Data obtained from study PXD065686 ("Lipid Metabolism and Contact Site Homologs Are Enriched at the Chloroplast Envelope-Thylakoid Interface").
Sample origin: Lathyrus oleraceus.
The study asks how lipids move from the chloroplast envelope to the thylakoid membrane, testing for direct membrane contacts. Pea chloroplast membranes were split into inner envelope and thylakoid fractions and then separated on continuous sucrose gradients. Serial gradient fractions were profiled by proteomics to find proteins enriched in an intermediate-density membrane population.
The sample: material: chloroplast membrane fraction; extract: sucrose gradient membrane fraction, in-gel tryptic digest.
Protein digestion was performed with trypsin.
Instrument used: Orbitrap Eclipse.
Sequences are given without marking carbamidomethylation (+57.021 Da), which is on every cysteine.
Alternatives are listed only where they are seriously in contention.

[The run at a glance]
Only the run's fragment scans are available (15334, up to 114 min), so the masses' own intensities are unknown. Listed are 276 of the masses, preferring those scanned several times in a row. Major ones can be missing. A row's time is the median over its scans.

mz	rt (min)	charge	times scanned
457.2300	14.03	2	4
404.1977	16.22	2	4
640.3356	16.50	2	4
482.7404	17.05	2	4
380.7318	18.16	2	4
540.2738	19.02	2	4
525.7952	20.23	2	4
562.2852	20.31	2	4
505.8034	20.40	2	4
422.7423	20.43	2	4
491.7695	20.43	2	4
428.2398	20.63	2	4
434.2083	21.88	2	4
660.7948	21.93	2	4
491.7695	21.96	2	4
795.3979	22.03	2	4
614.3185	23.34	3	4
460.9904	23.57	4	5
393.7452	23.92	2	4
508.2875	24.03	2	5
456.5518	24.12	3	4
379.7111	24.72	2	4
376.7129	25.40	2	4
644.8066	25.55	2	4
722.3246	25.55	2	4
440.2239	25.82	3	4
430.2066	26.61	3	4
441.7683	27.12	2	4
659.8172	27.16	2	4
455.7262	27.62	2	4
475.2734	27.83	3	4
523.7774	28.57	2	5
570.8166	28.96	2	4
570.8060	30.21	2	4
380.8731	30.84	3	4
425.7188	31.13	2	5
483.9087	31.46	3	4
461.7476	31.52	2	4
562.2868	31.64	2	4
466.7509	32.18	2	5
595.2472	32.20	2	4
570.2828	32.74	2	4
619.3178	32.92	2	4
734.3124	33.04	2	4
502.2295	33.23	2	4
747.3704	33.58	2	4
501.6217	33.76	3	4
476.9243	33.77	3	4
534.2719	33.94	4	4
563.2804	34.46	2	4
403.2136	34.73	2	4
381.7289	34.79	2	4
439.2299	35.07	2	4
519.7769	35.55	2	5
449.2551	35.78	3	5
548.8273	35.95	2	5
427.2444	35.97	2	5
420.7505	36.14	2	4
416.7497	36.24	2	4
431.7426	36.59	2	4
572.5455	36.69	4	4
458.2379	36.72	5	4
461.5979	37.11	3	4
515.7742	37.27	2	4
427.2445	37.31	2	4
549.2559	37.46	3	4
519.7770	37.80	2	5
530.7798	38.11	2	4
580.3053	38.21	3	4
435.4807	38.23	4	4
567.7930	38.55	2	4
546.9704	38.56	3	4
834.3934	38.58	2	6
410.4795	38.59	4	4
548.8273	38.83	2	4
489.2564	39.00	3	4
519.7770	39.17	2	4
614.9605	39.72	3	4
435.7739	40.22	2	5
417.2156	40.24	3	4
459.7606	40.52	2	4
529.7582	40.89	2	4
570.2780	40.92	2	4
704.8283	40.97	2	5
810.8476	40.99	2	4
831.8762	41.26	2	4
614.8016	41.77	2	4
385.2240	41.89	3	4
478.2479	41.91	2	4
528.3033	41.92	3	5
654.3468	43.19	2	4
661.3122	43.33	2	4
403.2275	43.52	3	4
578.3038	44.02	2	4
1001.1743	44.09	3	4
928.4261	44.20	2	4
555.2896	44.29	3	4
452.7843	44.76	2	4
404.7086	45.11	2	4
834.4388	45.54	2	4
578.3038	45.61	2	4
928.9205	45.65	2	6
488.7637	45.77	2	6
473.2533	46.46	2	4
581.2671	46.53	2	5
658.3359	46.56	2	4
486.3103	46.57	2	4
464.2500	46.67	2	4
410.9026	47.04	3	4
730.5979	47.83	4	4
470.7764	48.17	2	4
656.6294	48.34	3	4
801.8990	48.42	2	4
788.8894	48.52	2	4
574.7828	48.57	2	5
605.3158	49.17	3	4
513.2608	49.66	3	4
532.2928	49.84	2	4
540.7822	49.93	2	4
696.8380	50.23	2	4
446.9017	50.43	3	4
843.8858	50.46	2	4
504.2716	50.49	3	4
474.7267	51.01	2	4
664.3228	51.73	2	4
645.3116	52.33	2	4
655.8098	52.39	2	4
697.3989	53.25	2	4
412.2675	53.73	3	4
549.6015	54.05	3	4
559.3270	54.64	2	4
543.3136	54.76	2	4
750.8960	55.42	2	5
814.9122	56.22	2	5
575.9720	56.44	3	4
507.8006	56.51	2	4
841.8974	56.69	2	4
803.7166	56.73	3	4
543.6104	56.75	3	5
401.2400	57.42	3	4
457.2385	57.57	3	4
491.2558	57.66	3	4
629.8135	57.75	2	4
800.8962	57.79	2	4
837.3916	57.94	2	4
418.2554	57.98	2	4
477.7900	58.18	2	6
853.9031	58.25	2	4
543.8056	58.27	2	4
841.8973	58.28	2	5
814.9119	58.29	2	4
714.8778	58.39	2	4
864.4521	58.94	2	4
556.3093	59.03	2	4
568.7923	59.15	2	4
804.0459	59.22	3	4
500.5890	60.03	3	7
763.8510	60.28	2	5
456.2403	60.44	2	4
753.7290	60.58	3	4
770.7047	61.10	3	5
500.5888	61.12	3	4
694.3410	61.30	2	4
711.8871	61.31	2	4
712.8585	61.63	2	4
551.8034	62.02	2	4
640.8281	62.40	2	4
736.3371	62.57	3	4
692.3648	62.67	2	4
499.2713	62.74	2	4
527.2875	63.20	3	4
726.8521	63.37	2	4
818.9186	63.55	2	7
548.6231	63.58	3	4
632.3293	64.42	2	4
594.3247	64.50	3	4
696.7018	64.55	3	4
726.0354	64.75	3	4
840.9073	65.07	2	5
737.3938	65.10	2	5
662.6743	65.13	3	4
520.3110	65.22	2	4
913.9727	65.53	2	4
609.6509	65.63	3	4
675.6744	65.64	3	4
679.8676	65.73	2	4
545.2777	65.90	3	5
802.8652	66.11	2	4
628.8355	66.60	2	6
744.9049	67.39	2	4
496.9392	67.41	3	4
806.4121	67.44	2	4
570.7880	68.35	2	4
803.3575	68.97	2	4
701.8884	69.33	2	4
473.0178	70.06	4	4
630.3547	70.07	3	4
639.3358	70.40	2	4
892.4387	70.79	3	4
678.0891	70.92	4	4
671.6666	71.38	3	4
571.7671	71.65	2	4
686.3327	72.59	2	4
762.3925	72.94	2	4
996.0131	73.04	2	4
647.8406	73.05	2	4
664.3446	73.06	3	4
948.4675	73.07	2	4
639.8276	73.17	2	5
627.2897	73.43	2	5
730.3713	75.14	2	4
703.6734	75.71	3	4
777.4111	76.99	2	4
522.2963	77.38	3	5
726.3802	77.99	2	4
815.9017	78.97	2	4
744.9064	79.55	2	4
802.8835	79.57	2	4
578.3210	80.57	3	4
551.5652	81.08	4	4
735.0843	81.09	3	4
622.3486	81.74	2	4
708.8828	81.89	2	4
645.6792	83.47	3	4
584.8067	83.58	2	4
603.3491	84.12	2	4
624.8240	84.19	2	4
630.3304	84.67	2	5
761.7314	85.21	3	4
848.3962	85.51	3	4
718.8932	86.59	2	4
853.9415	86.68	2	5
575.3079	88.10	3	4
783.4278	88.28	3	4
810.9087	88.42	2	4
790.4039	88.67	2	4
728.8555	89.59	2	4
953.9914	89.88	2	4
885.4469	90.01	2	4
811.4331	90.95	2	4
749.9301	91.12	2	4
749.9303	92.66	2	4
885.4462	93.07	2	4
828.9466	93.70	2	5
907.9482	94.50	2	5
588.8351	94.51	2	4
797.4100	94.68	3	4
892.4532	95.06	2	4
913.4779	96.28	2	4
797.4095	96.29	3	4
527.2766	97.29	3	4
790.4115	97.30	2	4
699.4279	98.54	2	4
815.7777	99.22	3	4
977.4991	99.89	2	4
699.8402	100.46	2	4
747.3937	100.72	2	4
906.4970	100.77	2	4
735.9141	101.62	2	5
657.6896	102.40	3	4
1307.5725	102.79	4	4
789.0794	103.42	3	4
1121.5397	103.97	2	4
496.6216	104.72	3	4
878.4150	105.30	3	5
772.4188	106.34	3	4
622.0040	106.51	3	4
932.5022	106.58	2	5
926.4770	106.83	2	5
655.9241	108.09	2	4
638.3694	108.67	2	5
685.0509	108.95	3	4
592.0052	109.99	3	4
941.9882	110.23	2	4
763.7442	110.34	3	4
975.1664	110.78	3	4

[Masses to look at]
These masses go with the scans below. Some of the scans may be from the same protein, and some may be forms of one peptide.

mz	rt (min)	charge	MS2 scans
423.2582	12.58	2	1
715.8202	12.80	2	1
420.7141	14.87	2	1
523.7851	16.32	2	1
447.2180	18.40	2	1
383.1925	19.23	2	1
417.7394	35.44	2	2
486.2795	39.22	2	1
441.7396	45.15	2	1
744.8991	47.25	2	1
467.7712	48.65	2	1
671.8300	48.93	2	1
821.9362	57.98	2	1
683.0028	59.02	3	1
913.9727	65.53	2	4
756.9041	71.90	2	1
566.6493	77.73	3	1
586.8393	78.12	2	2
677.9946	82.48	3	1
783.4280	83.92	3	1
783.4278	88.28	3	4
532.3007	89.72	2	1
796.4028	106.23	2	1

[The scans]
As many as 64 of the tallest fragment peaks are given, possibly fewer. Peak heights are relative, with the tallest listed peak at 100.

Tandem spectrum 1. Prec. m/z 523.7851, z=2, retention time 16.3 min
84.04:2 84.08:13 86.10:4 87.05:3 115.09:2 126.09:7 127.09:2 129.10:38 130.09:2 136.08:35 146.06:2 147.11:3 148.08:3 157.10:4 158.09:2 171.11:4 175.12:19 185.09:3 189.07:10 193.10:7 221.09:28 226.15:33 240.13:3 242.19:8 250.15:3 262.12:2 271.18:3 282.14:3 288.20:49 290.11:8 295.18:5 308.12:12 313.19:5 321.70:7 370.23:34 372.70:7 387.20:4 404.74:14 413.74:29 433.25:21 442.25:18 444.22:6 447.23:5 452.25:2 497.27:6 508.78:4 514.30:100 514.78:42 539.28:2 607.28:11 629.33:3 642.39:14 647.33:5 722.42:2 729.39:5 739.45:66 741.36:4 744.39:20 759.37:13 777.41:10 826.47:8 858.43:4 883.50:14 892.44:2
Peak labels: y1 +R (175.12), y2 +I (288.20), y4 +PE (514.30), y5 +K (642.39), y5²⁺ (321.70), y6 +P (739.45), y6²⁺ (370.23), y7 +S (826.47), y7²⁺ (413.74), y8 +G (883.50), y8²⁺ (442.25), b2 +YG (221.09), b3 +S (308.12), b7 (759.37), y1-NH3 (158.09), y2-NH3 (271.18), y4-NH3 (497.27), y5-NH3²⁺ (313.19), y6-NH3 (722.42), y7-H2O²⁺ (404.74), y8-H2O²⁺ (433.25), b3-H2O (290.11), b7-H2O (741.36), a2 (193.10), p-H2O²⁺ (514.78), int(SP-CO) (157.10), int(SP) (185.09), int(PK) (226.15), int(PKPE) (452.25), imm. E-H2O (84.04), imm. K-NH3 (84.08), imm. L/I (86.10), imm. Y (136.08)
Best hit: YGSPKPEIR - very strong, 99%

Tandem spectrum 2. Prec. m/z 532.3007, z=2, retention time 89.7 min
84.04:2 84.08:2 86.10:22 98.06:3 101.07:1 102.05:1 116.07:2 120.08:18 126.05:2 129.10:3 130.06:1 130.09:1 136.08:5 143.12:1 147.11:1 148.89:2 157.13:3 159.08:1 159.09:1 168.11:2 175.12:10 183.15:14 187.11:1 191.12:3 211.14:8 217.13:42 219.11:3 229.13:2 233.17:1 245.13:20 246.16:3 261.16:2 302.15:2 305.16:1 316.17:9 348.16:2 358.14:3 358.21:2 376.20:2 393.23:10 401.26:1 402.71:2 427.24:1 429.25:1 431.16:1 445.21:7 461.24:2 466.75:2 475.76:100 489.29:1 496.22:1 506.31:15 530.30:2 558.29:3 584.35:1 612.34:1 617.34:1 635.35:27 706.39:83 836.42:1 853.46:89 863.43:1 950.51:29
Peak labels: y1 +R (175.12), y2 +A (246.16), y3 +F (393.23), y4 +L (506.31), y5 +E (635.35), y6 +A (706.39), y7 +F (853.46), y7²⁺ (427.24), y8 +P (950.51), y8²⁺ (475.76), b2 +IP (211.14), b3 +F (358.21), b4 +A (429.25), b5 +E (558.29), y2-NH3 (229.13), y3-NH3 (376.20), y4-NH3 (489.29), y5-H2O (617.34), y8-H2O²⁺ (466.75), a2 (183.15), a5 (530.30), int(FA-CO) (191.12), int(PF-CO) (217.13), int(FA) (219.11), int(LF-CO) (233.17), int(PF) (245.13), int(LF) (261.16), int(PFA) (316.17), int(FAE) (348.16), int(PFAE) (445.21), int(FAEL) (461.24), imm. E-H2O (84.04), imm. L/I (86.10), imm. E (102.05), imm. F (120.08)
Best hit: IPFAELFAR - very strong, 99%

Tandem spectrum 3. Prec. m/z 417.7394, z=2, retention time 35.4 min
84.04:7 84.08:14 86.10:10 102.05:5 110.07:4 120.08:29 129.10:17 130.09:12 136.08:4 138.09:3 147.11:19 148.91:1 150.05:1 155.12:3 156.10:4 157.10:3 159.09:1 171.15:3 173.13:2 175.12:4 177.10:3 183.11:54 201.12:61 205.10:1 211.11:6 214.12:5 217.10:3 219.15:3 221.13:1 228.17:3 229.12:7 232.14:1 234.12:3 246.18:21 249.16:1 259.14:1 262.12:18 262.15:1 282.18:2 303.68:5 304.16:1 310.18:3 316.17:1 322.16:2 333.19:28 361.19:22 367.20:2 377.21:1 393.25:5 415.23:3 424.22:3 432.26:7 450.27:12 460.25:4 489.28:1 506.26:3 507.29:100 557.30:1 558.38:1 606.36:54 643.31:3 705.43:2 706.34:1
Peak labels: y1 +K (147.11), y2 +V (246.18), y3 +F (393.25), y4 +G (450.27), y5 +G (507.29), y6 +V (606.36), y6²⁺ (303.68), y7 +V (705.43), b2 +EV (229.12), y1-H2O (129.10), y1-NH3 (130.09), y2-H2O (228.17), y4-H2O (432.26), b2-H2O (211.11), b3-H2O (310.18), b4-H2O (367.20), b5-H2O (424.22), a1 (102.05), a2 (201.12), int(VG) (157.10), int(GF-CO) (177.10), int(GF) (205.10), int(VGG) (214.12), int(GGF) (262.12), int(GFV) (304.16), int(VGGF) (361.19), imm. E-H2O (84.04), imm. K-NH3 (84.08), imm. F (120.08)
Best hit: EVVGGFVK - very strong, 99%

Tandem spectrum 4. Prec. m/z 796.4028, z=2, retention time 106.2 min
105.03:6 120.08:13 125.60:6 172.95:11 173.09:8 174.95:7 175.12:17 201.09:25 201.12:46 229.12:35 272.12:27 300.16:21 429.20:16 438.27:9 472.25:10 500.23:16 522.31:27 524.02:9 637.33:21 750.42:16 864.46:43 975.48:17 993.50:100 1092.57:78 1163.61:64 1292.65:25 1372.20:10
Peak labels: y1 +R (175.12), y4 +TFV (522.31), y5 +D (637.33), y6 +L (750.42), y7 +N (864.46), y8 +E (993.50), y9 +V (1092.57), y10 +A (1163.61), y11 +E (1292.65), b2 +DL (229.12), b3 +A (300.16), b4 +E (429.20), b5 +A (500.23), y8-H2O (975.48), a2 (201.12), int(AE-CO) (173.09), int(AE) (201.09), int(AEA) (272.12), imm. F (120.08)
Best hit: DLAEAVENLDTFVR - very strong, 99%

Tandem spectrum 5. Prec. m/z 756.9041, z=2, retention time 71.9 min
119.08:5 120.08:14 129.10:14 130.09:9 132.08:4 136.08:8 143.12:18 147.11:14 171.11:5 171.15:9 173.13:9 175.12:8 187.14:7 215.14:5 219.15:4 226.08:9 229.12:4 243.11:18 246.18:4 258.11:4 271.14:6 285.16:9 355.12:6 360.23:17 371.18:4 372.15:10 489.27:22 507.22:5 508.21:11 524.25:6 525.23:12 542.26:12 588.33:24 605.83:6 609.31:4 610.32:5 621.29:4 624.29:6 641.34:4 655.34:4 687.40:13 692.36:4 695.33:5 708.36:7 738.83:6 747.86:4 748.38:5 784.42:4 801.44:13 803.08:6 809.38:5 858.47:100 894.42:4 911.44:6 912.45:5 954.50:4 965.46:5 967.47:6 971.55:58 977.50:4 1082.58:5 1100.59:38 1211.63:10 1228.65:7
Peak labels: y1 +K (147.11), y2 +V (246.18), y3 +N (360.23), y4 +E (489.27), y5 +V (588.33), y6 +V (687.40), y7 +N (801.44), y8 +G (858.47), y9 +I (971.55), y10 +E (1100.59), y11 +Q (1228.65), b2 +GL (171.11), b3 +N (285.16), b5 +QE (542.26), b6 +I (655.34), y1-H2O (129.10), y1-NH3 (130.09), y7-NH3 (784.42), y10-H2O (1082.58), y11-NH3 (1211.63), y11-H2O²⁺ (605.83), b5-H2O (524.25), b5-NH3 (525.23), b7-NH3 (695.33), b8-NH3 (809.38), a2 (143.12), p-NH3²⁺ (748.38), int(VE) (229.12), int(NQ) (243.11), int(QE) (258.11), int(GNV) (271.14), int(NQE) (372.15)
Best hit: GLNQEIGNVVENVK - very strong, 99%

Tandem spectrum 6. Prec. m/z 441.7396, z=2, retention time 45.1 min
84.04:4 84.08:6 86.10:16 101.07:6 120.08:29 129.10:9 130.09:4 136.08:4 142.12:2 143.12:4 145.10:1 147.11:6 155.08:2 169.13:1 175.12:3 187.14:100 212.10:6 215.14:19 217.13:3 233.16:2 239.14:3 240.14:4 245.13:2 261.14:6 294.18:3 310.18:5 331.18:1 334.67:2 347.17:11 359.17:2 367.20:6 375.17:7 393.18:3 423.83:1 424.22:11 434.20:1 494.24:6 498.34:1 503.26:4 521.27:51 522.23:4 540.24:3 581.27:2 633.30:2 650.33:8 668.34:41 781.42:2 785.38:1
Peak labels: y1 +K (147.11), y2 +Y (310.18), y3 +G (367.20), y4 +G (424.22), y5 +P (521.27), y5²⁺ (261.14), y6 +F (668.34), y6²⁺ (334.67), y7 +L (781.42), b2 +TL (215.14), y1-H2O (129.10), y1-NH3 (130.09), a2 (187.14), int(PG) (155.08), int(PGG) (212.10), int(FP-CO) (217.13), int(FP) (245.13), int(FPGG) (359.17), int(PGGY) (375.17), imm. K-NH3 (84.08), imm. L/I (86.10), imm. F (120.08), imm. Y (136.08)
Best hit: TLFPGGYK - very strong, 99%

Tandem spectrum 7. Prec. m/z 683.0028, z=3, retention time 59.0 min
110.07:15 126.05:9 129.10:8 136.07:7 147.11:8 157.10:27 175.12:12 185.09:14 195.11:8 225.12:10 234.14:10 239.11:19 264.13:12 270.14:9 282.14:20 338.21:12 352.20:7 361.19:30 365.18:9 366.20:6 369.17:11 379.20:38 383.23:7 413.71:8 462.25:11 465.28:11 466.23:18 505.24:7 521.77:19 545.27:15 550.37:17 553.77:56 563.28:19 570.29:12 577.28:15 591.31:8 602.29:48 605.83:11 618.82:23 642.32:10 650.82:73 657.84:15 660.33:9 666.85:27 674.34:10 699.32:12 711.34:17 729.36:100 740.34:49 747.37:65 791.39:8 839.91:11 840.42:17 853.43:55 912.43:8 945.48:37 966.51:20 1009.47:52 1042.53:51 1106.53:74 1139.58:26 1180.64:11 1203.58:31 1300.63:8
Peak labels: y1 +R (175.12), y5 (699.32), y7 +NV (912.43), y8 +P (1009.47), y8²⁺ (505.24), y9 +P (1106.53), y9²⁺ (553.77), y10 +P (1203.58), y10²⁺ (602.29), y11 +P (1300.63), y11²⁺ (650.82), y14²⁺ +PPS (791.39), y15²⁺ +P (839.91), b2 +SP (185.09), b3 +P (282.14), b4 +S (369.17), b5 +P (466.23), b6 +P (563.28), b7 +P (660.33), b8 +S (747.37), y8-CH4SO (945.48), y9-CH4SO (1042.53), y9-CH4SO²⁺ (521.77), y10-CH4SO (1139.58), y10-CH4SO²⁺ (570.29), y11-CH4SO²⁺ (618.82), b3-H2O (264.13), b6-H2O (545.27), b7-H2O (642.32), b8-H2O (729.36), a2 (157.10), int(PP) (195.11), int(PPSP) (379.20), imm. Y (136.07), y15²⁺ M+1 (840.42)
Best hit: SPPSPPPSPPPPNVM(ox)VYDR - strong, 95%

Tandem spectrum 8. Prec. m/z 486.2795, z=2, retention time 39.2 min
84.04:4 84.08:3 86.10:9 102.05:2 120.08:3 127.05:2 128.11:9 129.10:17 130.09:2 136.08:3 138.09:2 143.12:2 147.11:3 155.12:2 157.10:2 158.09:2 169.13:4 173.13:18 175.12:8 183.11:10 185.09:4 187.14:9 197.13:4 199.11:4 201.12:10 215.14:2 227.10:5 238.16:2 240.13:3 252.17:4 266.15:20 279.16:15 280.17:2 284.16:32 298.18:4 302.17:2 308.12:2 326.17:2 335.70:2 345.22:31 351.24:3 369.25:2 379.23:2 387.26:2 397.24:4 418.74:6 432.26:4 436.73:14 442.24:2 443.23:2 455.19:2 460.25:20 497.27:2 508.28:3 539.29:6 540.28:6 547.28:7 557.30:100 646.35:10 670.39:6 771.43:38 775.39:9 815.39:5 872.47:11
Peak labels: y1 +R (175.12), y3 +GL (345.22), y4 +N(deam) (460.25), y5 +P (557.30), y5²⁺ (279.16), y6 +L (670.39), y6²⁺ (335.70), y7 +T (771.43), b2 +VT (201.12), b3 +T (302.17), y1-NH3 (158.09), y4-H2O (442.24), y4-NH3 (443.23), y5-NH3 (540.28), b2-H2O (183.11), b3-H2O (284.16), b4-H2O (397.24), a2 (173.13), int(TL-CO) (187.14), int(TL-H2O) (197.13), int(TL) (215.14), int(LPN(deam)) (326.17), imm. L/I (86.10)
Best hit: VTTLPN(deam)GLR - very strong, 99%

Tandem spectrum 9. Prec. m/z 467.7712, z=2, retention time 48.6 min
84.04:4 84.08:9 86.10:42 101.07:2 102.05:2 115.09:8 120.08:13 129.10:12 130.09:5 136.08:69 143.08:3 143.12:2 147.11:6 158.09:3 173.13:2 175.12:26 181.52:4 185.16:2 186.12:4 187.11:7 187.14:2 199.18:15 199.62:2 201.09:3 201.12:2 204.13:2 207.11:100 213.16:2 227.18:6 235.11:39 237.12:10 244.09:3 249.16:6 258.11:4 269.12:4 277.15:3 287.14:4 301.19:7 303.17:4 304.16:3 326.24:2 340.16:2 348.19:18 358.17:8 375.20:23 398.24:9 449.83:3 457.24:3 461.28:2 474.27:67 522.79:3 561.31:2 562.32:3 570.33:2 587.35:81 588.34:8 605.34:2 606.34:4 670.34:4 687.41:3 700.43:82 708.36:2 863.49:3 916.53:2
Peak labels: y1 +R (175.12), y2 +E (304.16), y3 +A (375.20), y4 +V (474.27), y5 +L (587.35), y6 +L (700.43), y7 +Y (863.49), b2 +AY (235.11), b3 +L (348.19), b4 +L (461.28), y1-NH3 (158.09), y2-NH3 (287.14), y3-NH3 (358.17), y4-NH3 (457.24), y5-NH3 (570.33), a2 (207.11), int(LV-CO) (185.16), int(LL-CO) (199.18), int(AE) (201.09), int(LV) (213.16), int(LL) (227.18), int(YL-CO) (249.16), int(YL) (277.15), int(LLV) (326.24), imm. E-H2O (84.04), imm. L/I (86.10), imm. E (102.05), imm. Y (136.08)
Best hit: AYLLVAER - very strong, 99%

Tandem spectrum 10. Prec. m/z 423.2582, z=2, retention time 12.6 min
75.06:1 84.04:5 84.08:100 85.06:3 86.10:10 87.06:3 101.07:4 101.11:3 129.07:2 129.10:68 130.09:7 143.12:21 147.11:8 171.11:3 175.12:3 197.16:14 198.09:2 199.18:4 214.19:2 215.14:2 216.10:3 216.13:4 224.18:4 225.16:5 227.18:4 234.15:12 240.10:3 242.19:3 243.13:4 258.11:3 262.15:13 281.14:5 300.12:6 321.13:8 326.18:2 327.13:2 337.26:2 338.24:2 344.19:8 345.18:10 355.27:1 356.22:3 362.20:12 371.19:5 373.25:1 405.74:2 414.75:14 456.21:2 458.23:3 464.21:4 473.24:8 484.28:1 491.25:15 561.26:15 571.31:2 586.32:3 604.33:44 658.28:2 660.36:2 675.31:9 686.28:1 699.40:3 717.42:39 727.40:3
Peak labels: y1 +K (147.11), y2 +S (234.15), y3 +Q (362.20), y4 +E (491.25), y5 +L (604.33), y6 +L (717.42), b2 +KL (242.19), b3 +L (355.27), b6 +EQS (699.40), y1-H2O (129.10), y1-NH3 (130.09), y2-H2O (216.13), y3-H2O (344.19), y3-NH3 (345.18), y4-H2O (473.24), y5-H2O (586.32), b2-H2O (224.18), b2-NH3 (225.16), b3-H2O (337.26), b3-NH3 (338.24), a1 (101.11), a2 (214.19), p-NH3²⁺ (414.75), int(LLE) (356.22), int(LEQ) (371.19), int(LEQS) (458.23), int(LLEQ) (484.28), imm. E-H2O (84.04), imm. K-NH3 (84.08), imm. L/I (86.10), imm. Q (101.07)
Best hit: KLLEQSK - very strong, 99%

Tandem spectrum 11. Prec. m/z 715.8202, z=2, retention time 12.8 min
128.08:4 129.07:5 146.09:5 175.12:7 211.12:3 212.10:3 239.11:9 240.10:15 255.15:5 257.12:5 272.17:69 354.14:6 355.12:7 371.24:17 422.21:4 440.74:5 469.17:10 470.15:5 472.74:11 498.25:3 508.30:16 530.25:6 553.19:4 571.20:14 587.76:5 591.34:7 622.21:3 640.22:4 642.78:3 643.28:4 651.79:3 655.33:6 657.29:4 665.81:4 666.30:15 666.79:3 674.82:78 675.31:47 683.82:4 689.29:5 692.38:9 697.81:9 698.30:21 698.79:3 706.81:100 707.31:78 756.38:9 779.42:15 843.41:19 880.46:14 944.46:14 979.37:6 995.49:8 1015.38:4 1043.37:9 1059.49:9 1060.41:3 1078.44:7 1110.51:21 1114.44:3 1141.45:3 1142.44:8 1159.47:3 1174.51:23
Peak labels: y1 +R (175.12), y2 +P (272.17), y3 +V (371.24), y4 +H (508.30), y5 +M(ox) (655.33), y6 +T (756.38), y7 +S (843.41), y7²⁺ (422.21), y8 +T (944.46), y8²⁺ (472.74), y9 +D (1059.49), y9²⁺ (530.25), y10 +D (1174.51), y10²⁺ (587.76), y11²⁺ +Q (651.79), b2 +QQ (257.12), b9 (1060.41), b10 +V (1159.47), y2-NH3 (255.15), y5-CH4SO (591.34), y6-CH4SO (692.38), y7-CH4SO (779.42), y8-CH4SO (880.46), y8-CH4SO²⁺ (440.74), y9-CH4SO (995.49), y9-CH4SO²⁺ (498.25), y10-CH4SO (1110.51), y11-H2O²⁺ (642.78), y11-NH3²⁺ (643.28), b2-H2O (239.11), b2-NH3 (240.10), b3-H2O (354.14), b3-NH3 (355.12), b4-H2O (469.17), b4-NH3 (470.15), b5-NH3 (571.20), b9-NH3 (1043.37), b10-H2O (1141.45), b10-NH3 (1142.44), p-CH4SO²⁺ (683.82), p-H2O²⁺ (706.81), p-NH3²⁺ (707.31)
Best hit: QQDDTSTM(ox)HVPR - very strong, 99%

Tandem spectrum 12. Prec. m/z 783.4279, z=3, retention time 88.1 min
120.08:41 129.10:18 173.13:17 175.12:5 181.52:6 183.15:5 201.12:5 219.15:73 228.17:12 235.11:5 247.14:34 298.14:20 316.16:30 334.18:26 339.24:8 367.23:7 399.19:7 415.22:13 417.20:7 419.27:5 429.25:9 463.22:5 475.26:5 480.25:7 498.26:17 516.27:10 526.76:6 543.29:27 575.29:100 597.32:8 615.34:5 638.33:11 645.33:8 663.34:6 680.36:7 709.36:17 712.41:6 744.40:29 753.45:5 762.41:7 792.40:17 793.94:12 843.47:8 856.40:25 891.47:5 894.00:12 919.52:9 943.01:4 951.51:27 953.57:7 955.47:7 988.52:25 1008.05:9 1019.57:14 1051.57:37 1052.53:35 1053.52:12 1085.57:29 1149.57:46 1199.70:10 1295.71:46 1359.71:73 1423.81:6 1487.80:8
Peak labels: y1 +R (175.12), y4 +NVS (475.26), y5 +Y (638.33), y6 +A (709.36), y7 +M(ox) (856.40), y8 +V (955.47), y9²⁺ +P (526.76), y10 +P (1149.57), y10²⁺ (575.29), y12 +PL (1359.71), y12²⁺ (680.36), y13 +K (1487.80), y13²⁺ (744.40), y14²⁺ +V (793.94), y15²⁺ +V (843.47), y16²⁺ +T (894.00), y17²⁺ +D (951.51), y18²⁺ +I (1008.05), y19²⁺ +S (1051.57), b2 +VF (247.14), b3 +S (334.18), b6 +IDT (663.34), b7 +V (762.41), b11 (1199.70), y7-CH4SO (792.40), y8-CH4SO (891.47), y9-CH4SO (988.52), y10-CH4SO (1085.57), y10-CH4SO²⁺ (543.29), y12-CH4SO (1295.71), y13-CH4SO (1423.81), y13-CH4SO²⁺ (712.41), y17-CH4SO²⁺ (919.52), y17-NH3²⁺ (943.01), y19-CH4SO²⁺ (1019.57), b3-H2O (316.16), b4-H2O (429.25), b6-H2O (645.33), a2 (219.15), int(SI-CO) (173.13), int(SI) (201.12), int(VK) (228.17), int(FS) (235.11), int(KPL) (339.24), int(DTVV) (415.22), int(SIDT) (417.20), int(FSID) (463.22), imm. F (120.08)
Best hit: VFSIDTVVKPLPPVM(ox)AYNVSR - very strong, 99%

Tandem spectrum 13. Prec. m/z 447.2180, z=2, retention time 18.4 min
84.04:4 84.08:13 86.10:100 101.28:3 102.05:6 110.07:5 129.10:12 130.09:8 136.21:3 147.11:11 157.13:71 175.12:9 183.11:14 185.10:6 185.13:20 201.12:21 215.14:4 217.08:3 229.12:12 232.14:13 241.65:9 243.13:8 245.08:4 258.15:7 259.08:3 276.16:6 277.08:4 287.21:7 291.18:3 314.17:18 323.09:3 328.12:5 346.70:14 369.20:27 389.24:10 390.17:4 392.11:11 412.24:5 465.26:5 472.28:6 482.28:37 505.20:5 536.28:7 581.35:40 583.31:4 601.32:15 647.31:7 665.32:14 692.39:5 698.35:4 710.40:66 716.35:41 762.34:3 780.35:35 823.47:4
Peak labels: y1 +K (147.11), y2 +E (276.16), y3 +L (389.24), y4 +M(ox) (536.28), y5 +E (665.32), y6 +D (780.35), b2 +LD (229.12), b4 +EM(ox) (505.20), y1-H2O (129.10), y1-NH3 (130.09), y2-H2O (258.15), y4-CH4SO (472.28), y5-CH4SO (601.32), y5-H2O (647.31), y6-CH4SO (716.35), y6-H2O (762.34), a2 (201.12), int(EM(ox)L) (390.17), int(DEM(ox)) (392.11), imm. E-H2O (84.04), imm. K-NH3 (84.08), imm. L/I (86.10), imm. E (102.05)
Best hit: LDEM(ox)LEK - very strong, 99%
Probably mixed in: ALEVIHGR (2+), giving y1 (175.12), b2 (185.13), y2 (232.14), b3 (314.17), y3 (369.20), y4 (482.28), y5 (581.35), y6 (710.40), y7 (823.47)

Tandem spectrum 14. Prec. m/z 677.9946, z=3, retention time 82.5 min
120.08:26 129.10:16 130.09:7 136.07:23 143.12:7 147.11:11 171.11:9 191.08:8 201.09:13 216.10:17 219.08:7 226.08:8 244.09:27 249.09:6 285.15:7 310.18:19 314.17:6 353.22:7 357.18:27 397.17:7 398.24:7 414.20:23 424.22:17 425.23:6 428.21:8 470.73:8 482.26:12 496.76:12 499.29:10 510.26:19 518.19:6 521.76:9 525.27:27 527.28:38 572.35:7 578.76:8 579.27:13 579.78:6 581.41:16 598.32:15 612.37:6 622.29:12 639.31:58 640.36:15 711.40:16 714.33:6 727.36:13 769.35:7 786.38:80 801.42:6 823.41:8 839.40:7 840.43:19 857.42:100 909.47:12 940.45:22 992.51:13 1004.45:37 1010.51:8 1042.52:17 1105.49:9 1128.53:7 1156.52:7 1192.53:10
Peak labels: y1 +K (147.11), y2 +Y (310.18), y3 +N (424.22), y4 +T (525.27), y5 +N (639.31), y6 +F (786.38), y7 +A (857.42), y8 +M(ox) (1004.45), y9 +T (1105.49), y10 +S (1192.53), b2 +IG (171.11), b4 +IN (398.24), b5 +E (527.28), b6 +I (640.36), b7 +A (711.40), y1-H2O (129.10), y1-NH3 (130.09), y5-NH3 (622.29), y6-NH3 (769.35), y7-H2O (839.40), y8-CH4SO (940.45), y10-CH4SO (1128.53), b5-NH3 (510.26), b8-NH3 (823.41), b9-H2O (909.47), b10-H2O (1010.51), a2 (143.12), a5 (499.29), a6 (612.37), int(M(ox)A-CO) (191.08), int(AE) (201.09), int(NT) (216.10), int(M(ox)A) (219.08), int(NE-H2O) (226.08), int(NE) (244.09), int(TM(ox)) (249.09), int(GIN) (285.15), int(EIA) (314.17), int(INE) (357.18), int(GINE) (414.20), int(NEIA) (428.21), imm. F (120.08), imm. Y (136.07)
Best hit: IGINEIAESTM(ox)AFNTNYK - very strong, 99%

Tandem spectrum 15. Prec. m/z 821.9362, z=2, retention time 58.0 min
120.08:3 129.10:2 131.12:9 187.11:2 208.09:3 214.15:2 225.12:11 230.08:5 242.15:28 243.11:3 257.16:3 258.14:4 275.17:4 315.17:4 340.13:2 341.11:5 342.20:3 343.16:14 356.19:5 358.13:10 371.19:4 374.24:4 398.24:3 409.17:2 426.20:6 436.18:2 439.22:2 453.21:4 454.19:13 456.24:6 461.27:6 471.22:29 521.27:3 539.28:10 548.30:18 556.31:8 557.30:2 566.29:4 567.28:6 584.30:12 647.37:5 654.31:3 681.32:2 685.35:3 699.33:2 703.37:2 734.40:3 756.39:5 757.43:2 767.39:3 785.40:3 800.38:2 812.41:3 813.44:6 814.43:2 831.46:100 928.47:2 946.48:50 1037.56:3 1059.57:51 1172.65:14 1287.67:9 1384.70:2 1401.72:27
Peak labels: y2 +QK (275.17), y3 +V (374.24), y4 +S (461.27), y5 +S (548.30), y6 +V (647.37), y7 +S (734.40), y8 +P (831.46), y9 +D (946.48), y10 +I (1059.57), y11 +I (1172.65), y12 +D (1287.67), y13 +N (1401.72), b2 +IQ (242.15), b3 +N (356.19), b4 +D (471.22), b5 +I (584.30), b7 +ID (812.41), y1-H2O (129.10), y2-H2O (257.16), y2-NH3 (258.14), y8-NH3 (814.43), y9-H2O (928.47), y13-NH3 (1384.70), y14-H2O²⁺ (756.39), b2-NH3 (225.12), b4-H2O (453.21), b4-NH3 (454.19), b5-H2O (566.29), b5-NH3 (567.28), a2 (214.15), a5 (556.31), int(SV) (187.11), int(ND) (230.08), int(QN) (243.11), int(SVQ) (315.17), int(DII) (342.20), int(NDI) (343.16), int(QND) (358.13), int(PSVS) (371.19), int(NDII) (456.24), int(PSVSSV) (557.30)
Best hit: IQNDIIDPSVSSVQK - very strong, 99%

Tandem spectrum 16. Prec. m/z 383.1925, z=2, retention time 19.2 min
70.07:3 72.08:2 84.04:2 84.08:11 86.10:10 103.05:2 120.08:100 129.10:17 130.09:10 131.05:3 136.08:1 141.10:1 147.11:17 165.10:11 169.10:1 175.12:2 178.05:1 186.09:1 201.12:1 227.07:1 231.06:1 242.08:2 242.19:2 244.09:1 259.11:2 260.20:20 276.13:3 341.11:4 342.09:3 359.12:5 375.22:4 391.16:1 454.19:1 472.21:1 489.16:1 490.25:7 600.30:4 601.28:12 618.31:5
Peak labels: y1 +K (147.11), y2 +I (260.20), y3 +D (375.22), b3 +GAD (244.09), b4 +F (391.16), y1-H2O (129.10), y1-NH3 (130.09), y2-H2O (242.19), imm. K-NH3 (84.08), imm. L/I (86.10), imm. F (120.08)
Best hit: GADFDIK - strong, 95%

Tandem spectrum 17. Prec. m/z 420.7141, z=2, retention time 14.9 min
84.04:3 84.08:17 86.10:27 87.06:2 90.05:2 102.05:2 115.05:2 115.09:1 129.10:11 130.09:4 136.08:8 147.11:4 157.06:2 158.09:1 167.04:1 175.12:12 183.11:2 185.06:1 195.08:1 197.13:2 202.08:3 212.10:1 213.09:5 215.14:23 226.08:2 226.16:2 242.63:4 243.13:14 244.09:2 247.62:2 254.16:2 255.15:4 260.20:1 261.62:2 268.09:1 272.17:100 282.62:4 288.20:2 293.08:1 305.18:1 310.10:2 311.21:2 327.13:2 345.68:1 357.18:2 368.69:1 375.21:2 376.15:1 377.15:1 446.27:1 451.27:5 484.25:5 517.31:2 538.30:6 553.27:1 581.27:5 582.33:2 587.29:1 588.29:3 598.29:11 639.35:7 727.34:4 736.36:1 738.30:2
Peak labels: y1 +R (175.12), y2 +P (272.17), y4 +PD (484.25), y4²⁺ (242.63), y5 +N (598.29), y6 +E (727.34), b2 +LE (243.13), b3 +N (357.18), y1-NH3 (158.09), y2-H2O (254.16), y2-NH3 (255.15), y5-NH3 (581.27), a2 (215.14), int(NP) (212.10), int(PD) (213.09), int(EN-H2O) (226.08), int(EN) (244.09), int(NPD) (327.13), imm. E-H2O (84.04), imm. L/I (86.10), imm. N (87.06), imm. E (102.05)
Best hit: LENPDPR - very strong, 99%

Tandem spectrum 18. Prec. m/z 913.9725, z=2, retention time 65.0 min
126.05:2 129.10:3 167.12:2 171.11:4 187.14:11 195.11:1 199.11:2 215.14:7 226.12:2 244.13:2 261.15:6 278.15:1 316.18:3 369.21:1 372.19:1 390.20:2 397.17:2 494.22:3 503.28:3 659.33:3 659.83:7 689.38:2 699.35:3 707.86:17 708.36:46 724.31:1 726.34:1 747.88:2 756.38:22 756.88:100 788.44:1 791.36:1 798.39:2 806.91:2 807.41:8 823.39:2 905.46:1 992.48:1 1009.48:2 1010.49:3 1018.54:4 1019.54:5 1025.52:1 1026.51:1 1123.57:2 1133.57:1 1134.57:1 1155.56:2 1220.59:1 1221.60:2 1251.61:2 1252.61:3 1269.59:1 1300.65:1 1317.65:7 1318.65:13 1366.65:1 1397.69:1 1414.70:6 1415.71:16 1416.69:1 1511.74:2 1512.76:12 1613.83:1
Peak labels: y2 +NK (261.15), y3 +E (390.20), y4 +L (503.28), y6 +SV (689.38), y7 +V (788.44), y9 +TE (1018.54), y10 +D (1133.57), y11 +S (1220.59), y12 +P (1317.65), y12²⁺ (659.33), y13 +P (1414.70), y13²⁺ (707.86), y14 +P (1511.74), y14²⁺ (756.38), y15²⁺ +T (806.91), b2 +TI (215.14), b3 +T (316.18), y1-H2O (129.10), y2-NH3 (244.13), y3-H2O (372.19), y13-NH3 (1397.69), y13-NH3²⁺ (699.35), y14-NH3²⁺ (747.88), y15-NH3²⁺ (798.39), a2 (187.14), p-NH3²⁺ (905.46), int(PPSD) (397.17), int(PPPSD) (494.22), y9 M+1 (1019.54), y10 M+1 (1134.57), y11 M+1 (1221.60)
Best hit: TITPPPSDTEVSVLENK - very strong, 99%

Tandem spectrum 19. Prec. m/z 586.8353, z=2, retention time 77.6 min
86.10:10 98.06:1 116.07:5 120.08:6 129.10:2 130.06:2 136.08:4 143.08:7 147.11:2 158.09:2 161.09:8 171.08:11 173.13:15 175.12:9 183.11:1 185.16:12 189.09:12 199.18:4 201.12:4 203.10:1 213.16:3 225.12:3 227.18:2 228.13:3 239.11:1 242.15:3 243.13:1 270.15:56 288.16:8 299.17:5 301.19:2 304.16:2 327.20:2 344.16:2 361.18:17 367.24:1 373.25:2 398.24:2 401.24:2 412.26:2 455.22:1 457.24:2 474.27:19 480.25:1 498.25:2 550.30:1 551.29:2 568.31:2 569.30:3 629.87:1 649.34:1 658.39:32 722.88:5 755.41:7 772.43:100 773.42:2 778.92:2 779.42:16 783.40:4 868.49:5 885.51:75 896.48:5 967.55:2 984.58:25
Peak labels: y1 +R (175.12), y2 +E (304.16), y3 +G (361.18), y4 +L (474.27), y6 +AL (658.39), y7 +N (772.43), y8 +I (885.51), y9 +V (984.58), b2 +ST (189.09), b3 +V (288.16), b4 +I (401.24), y1-NH3 (158.09), y3-NH3 (344.16), y4-NH3 (457.24), y7-NH3 (755.41), y8-NH3 (868.49), y9-NH3 (967.55), b2-H2O (171.08), b3-H2O (270.15), b5-NH3 (498.25), b6-H2O (568.31), b6-NH3 (569.30), a2 (161.09), a4 (373.25), int(TV-CO) (173.13), int(TV-H2O) (183.11), int(VI-CO) (185.16), int(LL-CO) (199.18), int(TV) (201.12), int(VI) (213.16), int(LL) (227.18), int(IN) (228.13), int(INA) (299.17), int(VIN) (327.20), int(VINA) (398.24), int(INAL) (412.26), imm. L/I (86.10)
Best hit: STVINALLGER - very strong, 99%

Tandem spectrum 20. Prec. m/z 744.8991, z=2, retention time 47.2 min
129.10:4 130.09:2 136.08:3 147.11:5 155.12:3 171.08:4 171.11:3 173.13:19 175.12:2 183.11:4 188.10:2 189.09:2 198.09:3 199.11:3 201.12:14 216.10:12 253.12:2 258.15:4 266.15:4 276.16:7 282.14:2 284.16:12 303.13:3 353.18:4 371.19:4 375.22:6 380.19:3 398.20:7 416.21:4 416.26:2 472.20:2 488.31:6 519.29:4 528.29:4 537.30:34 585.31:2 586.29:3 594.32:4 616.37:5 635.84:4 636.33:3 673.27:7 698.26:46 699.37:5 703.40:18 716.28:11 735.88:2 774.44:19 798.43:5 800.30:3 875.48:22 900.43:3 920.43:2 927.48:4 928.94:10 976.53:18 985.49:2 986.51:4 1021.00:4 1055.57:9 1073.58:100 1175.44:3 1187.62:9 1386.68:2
Peak labels: y1 +K (147.11), y2 +E (276.16), y3 +V (375.22), y4 +L (488.31), y5 +Q (616.37), y6 +S (703.40), y7 +A (774.44), y8 +T (875.48), y9 +T (976.53), y10 +P (1073.58), y10²⁺ (537.30), y11 +N (1187.62), y11²⁺ (594.32), b2 +LS (201.12), b4 +TN (416.21), y1-H2O (129.10), y1-NH3 (130.09), y2-H2O (258.15), y10-H2O (1055.57), y10-H2O²⁺ (528.29), y11-H2O²⁺ (585.31), y12-H2O²⁺ (635.84), y12-NH3²⁺ (636.33), b2-H2O (183.11), b3-H2O (284.16), b4-H2O (398.20), a2 (173.13), int(ST-H2O) (171.08), int(PT-CO) (171.11), int(TN-CO) (188.10), int(ST) (189.09), int(TN-H2O) (198.09), int(PT) (199.11), int(TN) (216.10), int(STN) (303.13), int(PTTA) (371.19), int(PTTASQ) (586.29)
Best hit: LSTNPTTASQLVEK - very strong, 99%

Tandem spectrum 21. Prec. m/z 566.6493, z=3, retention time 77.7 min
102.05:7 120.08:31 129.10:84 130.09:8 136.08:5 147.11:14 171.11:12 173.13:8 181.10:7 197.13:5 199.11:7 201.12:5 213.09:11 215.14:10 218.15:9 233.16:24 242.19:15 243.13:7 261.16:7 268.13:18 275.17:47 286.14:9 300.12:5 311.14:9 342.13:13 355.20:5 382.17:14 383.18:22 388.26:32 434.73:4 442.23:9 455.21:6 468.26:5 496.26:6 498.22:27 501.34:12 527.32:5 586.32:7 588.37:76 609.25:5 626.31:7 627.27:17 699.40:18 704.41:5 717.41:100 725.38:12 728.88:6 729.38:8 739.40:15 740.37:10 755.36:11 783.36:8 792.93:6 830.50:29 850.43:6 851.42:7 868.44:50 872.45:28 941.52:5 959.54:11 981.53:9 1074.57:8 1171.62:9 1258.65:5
Peak labels: y1 +K (147.11), y2 +A (218.15), y3 +G (275.17), y4 +L (388.26), y5 +L (501.34), y6 +S (588.37), y7 +E (717.41), y8 +L (830.50), y9 +E (959.54), y10 +D (1074.57), y11 +P (1171.62), y11²⁺ (586.32), y12 +S (1258.65), y14²⁺ +PT (728.88), y15²⁺ +K (792.93), b2 +IK (242.19), b5 +PTS (527.32), b7 +PD (739.40), b8 +E (868.44), b8²⁺ (434.73), b9 +L (981.53), y1-H2O (129.10), y1-NH3 (130.09), y2-NH3 (201.12), y7-H2O (699.40), y9-H2O (941.52), b8-H2O (850.43), b8-NH3 (851.42), int(LG) (171.11), int(PT-H2O) (181.10), int(PT) (199.11), int(PD) (213.09), int(EL-CO) (215.14), int(EL) (243.13), int(PTS-H2O) (268.13), int(PTS) (286.14), int(SPD) (300.12), int(PDE) (342.13), int(PDEL) (455.21), int(PTSPD) (498.22), int(PTSPDE) (627.27), imm. E (102.05), y14²⁺ M+1 (729.38)
Best hit: IKPTSPDELESLLGAK - very strong, 99%

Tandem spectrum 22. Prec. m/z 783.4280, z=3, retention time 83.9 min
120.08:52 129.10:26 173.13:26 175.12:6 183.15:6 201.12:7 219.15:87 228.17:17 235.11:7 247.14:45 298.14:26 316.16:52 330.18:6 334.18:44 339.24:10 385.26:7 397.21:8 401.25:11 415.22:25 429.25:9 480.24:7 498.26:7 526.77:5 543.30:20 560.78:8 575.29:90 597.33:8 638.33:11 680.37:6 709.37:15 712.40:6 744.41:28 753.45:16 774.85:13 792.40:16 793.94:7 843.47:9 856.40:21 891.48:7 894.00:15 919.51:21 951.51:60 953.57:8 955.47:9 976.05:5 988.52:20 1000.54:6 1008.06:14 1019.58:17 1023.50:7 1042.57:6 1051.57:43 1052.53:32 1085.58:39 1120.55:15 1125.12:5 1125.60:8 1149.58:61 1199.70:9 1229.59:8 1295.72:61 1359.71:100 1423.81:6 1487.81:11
Same precursor as scan 12, but 4 min earlier. Recurring here: that scan's y13, y13²⁺, y14²⁺, y15²⁺, y16²⁺, y17²⁺, y18²⁺ and y19²⁺.
Peak labels: y1 +R (175.12), y5 (638.33), y6 +A (709.37), y7 +M(ox) (856.40), y8 +V (955.47), y9²⁺ +P (526.77), y10 +P (1149.58), y10²⁺ (575.29), y12 +PL (1359.71), y12²⁺ (680.37), y13 +K (1487.81), y13²⁺ (744.41), y14²⁺ +V (793.94), y15²⁺ +V (843.47), y16²⁺ +T (894.00), y17²⁺ +D (951.51), y18²⁺ +I (1008.06), y19²⁺ +S (1051.57), b2 +VF (247.14), b3 +S (334.18), b11 (1199.70), y7-CH4SO (792.40), y8-CH4SO (891.48), y9-CH4SO (988.52), y10-CH4SO (1085.58), y10-CH4SO²⁺ (543.30), y12-CH4SO (1295.72), y13-CH4SO (1423.81), y17-CH4SO²⁺ (919.51), y18-CH4SO²⁺ (976.05), y19-CH4SO²⁺ (1019.58), y19-H2O²⁺ (1042.57), b3-H2O (316.16), b4-H2O (429.25), a2 (219.15), int(SI-CO) (173.13), int(SI) (201.12), int(VK) (228.17), int(FS) (235.11), int(KPL) (339.24), int(DTVV) (415.22), imm. F (120.08)
Best hit: VFSIDTVVKPLPPVM(ox)AYNVSR - very strong, 99%

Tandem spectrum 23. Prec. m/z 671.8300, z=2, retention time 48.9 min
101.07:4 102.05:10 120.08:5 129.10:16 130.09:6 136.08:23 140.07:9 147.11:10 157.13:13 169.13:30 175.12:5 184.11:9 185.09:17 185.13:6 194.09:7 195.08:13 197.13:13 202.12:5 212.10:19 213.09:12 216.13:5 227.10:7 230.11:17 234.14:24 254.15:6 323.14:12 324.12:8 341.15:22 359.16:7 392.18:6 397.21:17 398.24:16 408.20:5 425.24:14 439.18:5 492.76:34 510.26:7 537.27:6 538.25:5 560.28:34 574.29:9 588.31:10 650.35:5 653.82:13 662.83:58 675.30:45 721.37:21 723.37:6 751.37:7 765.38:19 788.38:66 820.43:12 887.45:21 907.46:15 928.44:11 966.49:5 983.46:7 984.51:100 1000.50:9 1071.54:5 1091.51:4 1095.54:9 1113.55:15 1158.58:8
Peak labels: y1 +K (147.11), y2 +S (234.14), y3 +Y (397.21), y4 +Y (560.28), y5 +D (675.30), y6 +I (788.38), y7 +V (887.45), y8 +P (984.51), y8²⁺ (492.76), y9 +E (1113.55), b2 +QT (230.11), b3 +E (359.16), y1-H2O (129.10), y1-NH3 (130.09), y2-H2O (216.13), y8-H2O (966.49), y9-H2O (1095.54), b2-H2O (212.10), b2-NH3 (213.09), b3-H2O (341.15), b4-NH3 (439.18), b5-H2O (537.27), b5-NH3 (538.25), b6-H2O (650.35), b7-H2O (765.38), b8-H2O (928.44), b9-H2O (1091.51), a1 (101.07), a2 (202.12), p-H2O²⁺ (662.83), int(PV-CO) (169.13), int(PV) (197.13), int(EP) (227.10), int(IDY) (392.18), int(PVID) (425.24), int(PVIDY) (588.31), int(PVIDYY) (751.37), imm. E (102.05), imm. Y (136.08)
Best hit: QTEPVIDYYSK - very strong, 99%

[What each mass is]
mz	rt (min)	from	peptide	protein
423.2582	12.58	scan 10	KLLEQSK	Uncharacterized protein (A0A9D5B6W1)
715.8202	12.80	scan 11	QQDDTSTM(ox)HVPR	Uncharacterized protein (A0A9D4VXI3)
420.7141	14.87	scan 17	LENPDPR	mitochondrial processing peptidase (A0A9D4Y4M4)
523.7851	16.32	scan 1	YGSPKPEIR	mitochondrial processing peptidase (A0A9D4Y4M4)
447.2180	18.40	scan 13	LDEM(ox)LEK	adenylate kinase (A0A9D5AS10)
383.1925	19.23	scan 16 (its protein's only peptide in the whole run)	GADFDIK	CAF-1 p60 homolog (A0A9D4ZSY4) (rests on one peptide)
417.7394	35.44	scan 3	EVVGGFVK	G domain-containing protein (A0A9D5A791)
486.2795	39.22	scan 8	VTTLPN(deam)GLR	mitochondrial processing peptidase (A0A9D4Y4M4)
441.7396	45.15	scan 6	TLFPGGYK	G domain-containing protein (A0A9D5A791)
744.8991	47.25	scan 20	LSTNPTTASQLVEK	mitochondrial processing peptidase (A0A9D4Y4M4)
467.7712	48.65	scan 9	AYLLVAER	G domain-containing protein (A0A9D5A791)
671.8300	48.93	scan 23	QTEPVIDYYSK	adenylate kinase (A0A9D5AS10)
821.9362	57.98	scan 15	IQNDIIDPSVSSVQK	G domain-containing protein (A0A9D5A791)
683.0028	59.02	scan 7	SPPSPPPSPPPPNVM(ox)VYDR	mitochondrial processing peptidase (A0A9D4Y4M4)
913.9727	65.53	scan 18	TITPPPSDTEVSVLENK	atpB
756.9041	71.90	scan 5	GLNQEIGNVVENVK	G domain-containing protein (A0A9D5A791)
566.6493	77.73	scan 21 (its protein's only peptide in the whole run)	IKPTSPDELESLLGAK	GDCSH (rests on one peptide)
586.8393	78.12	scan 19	STVINALLGER	G domain-containing protein (A0A9D5A791)
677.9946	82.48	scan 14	IGINEIAESTM(ox)AFNTNYK	mitochondrial processing peptidase (A0A9D4Y4M4)
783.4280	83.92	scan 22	VFSIDTVVKPLPPVM(ox)AYNVSR	Uncharacterized protein (A0A9D4VXI3)
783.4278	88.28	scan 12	VFSIDTVVKPLPPVM(ox)AYNVSR	Uncharacterized protein (A0A9D4VXI3)
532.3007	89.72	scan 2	IPFAELFAR	mitochondrial processing peptidase (A0A9D4Y4M4)
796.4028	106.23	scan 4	DLAEAVENLDTFVR	G domain-containing protein (A0A9D5A791)

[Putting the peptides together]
- Scans 1, 2, 7, 8, 14, 17 and 20: 7 peptides of mitochondrial processing peptidase (KIW84_034697, A0A9D4Y4M4). These scans cover residues 39-57, 69-75, 79-87, 100-108, 304-317, 384-401 and 476-484 of its 532 residues.
- Scans 3, 4, 5, 6, 9, 15 and 19: 7 peptides of G domain-containing protein (KIW84_061688, A0A9D5A791). These scans cover residues 84-91, 158-165, 237-250, 332-339, 399-409, 718-732 and 883-896 of its 940 residues.
- Scans 11, 12 and 22: 2 peptides of Uncharacterized protein (KIW84_076220, A0A9D4VXI3). These scans cover residues 34-45 and 78-98 of its 135 residues.
- Scans 13 and 23: 2 peptides of adenylate kinase (KIW84_042018, A0A9D5AS10). These scans cover residues 125-131 and 207-217 of its 243 residues.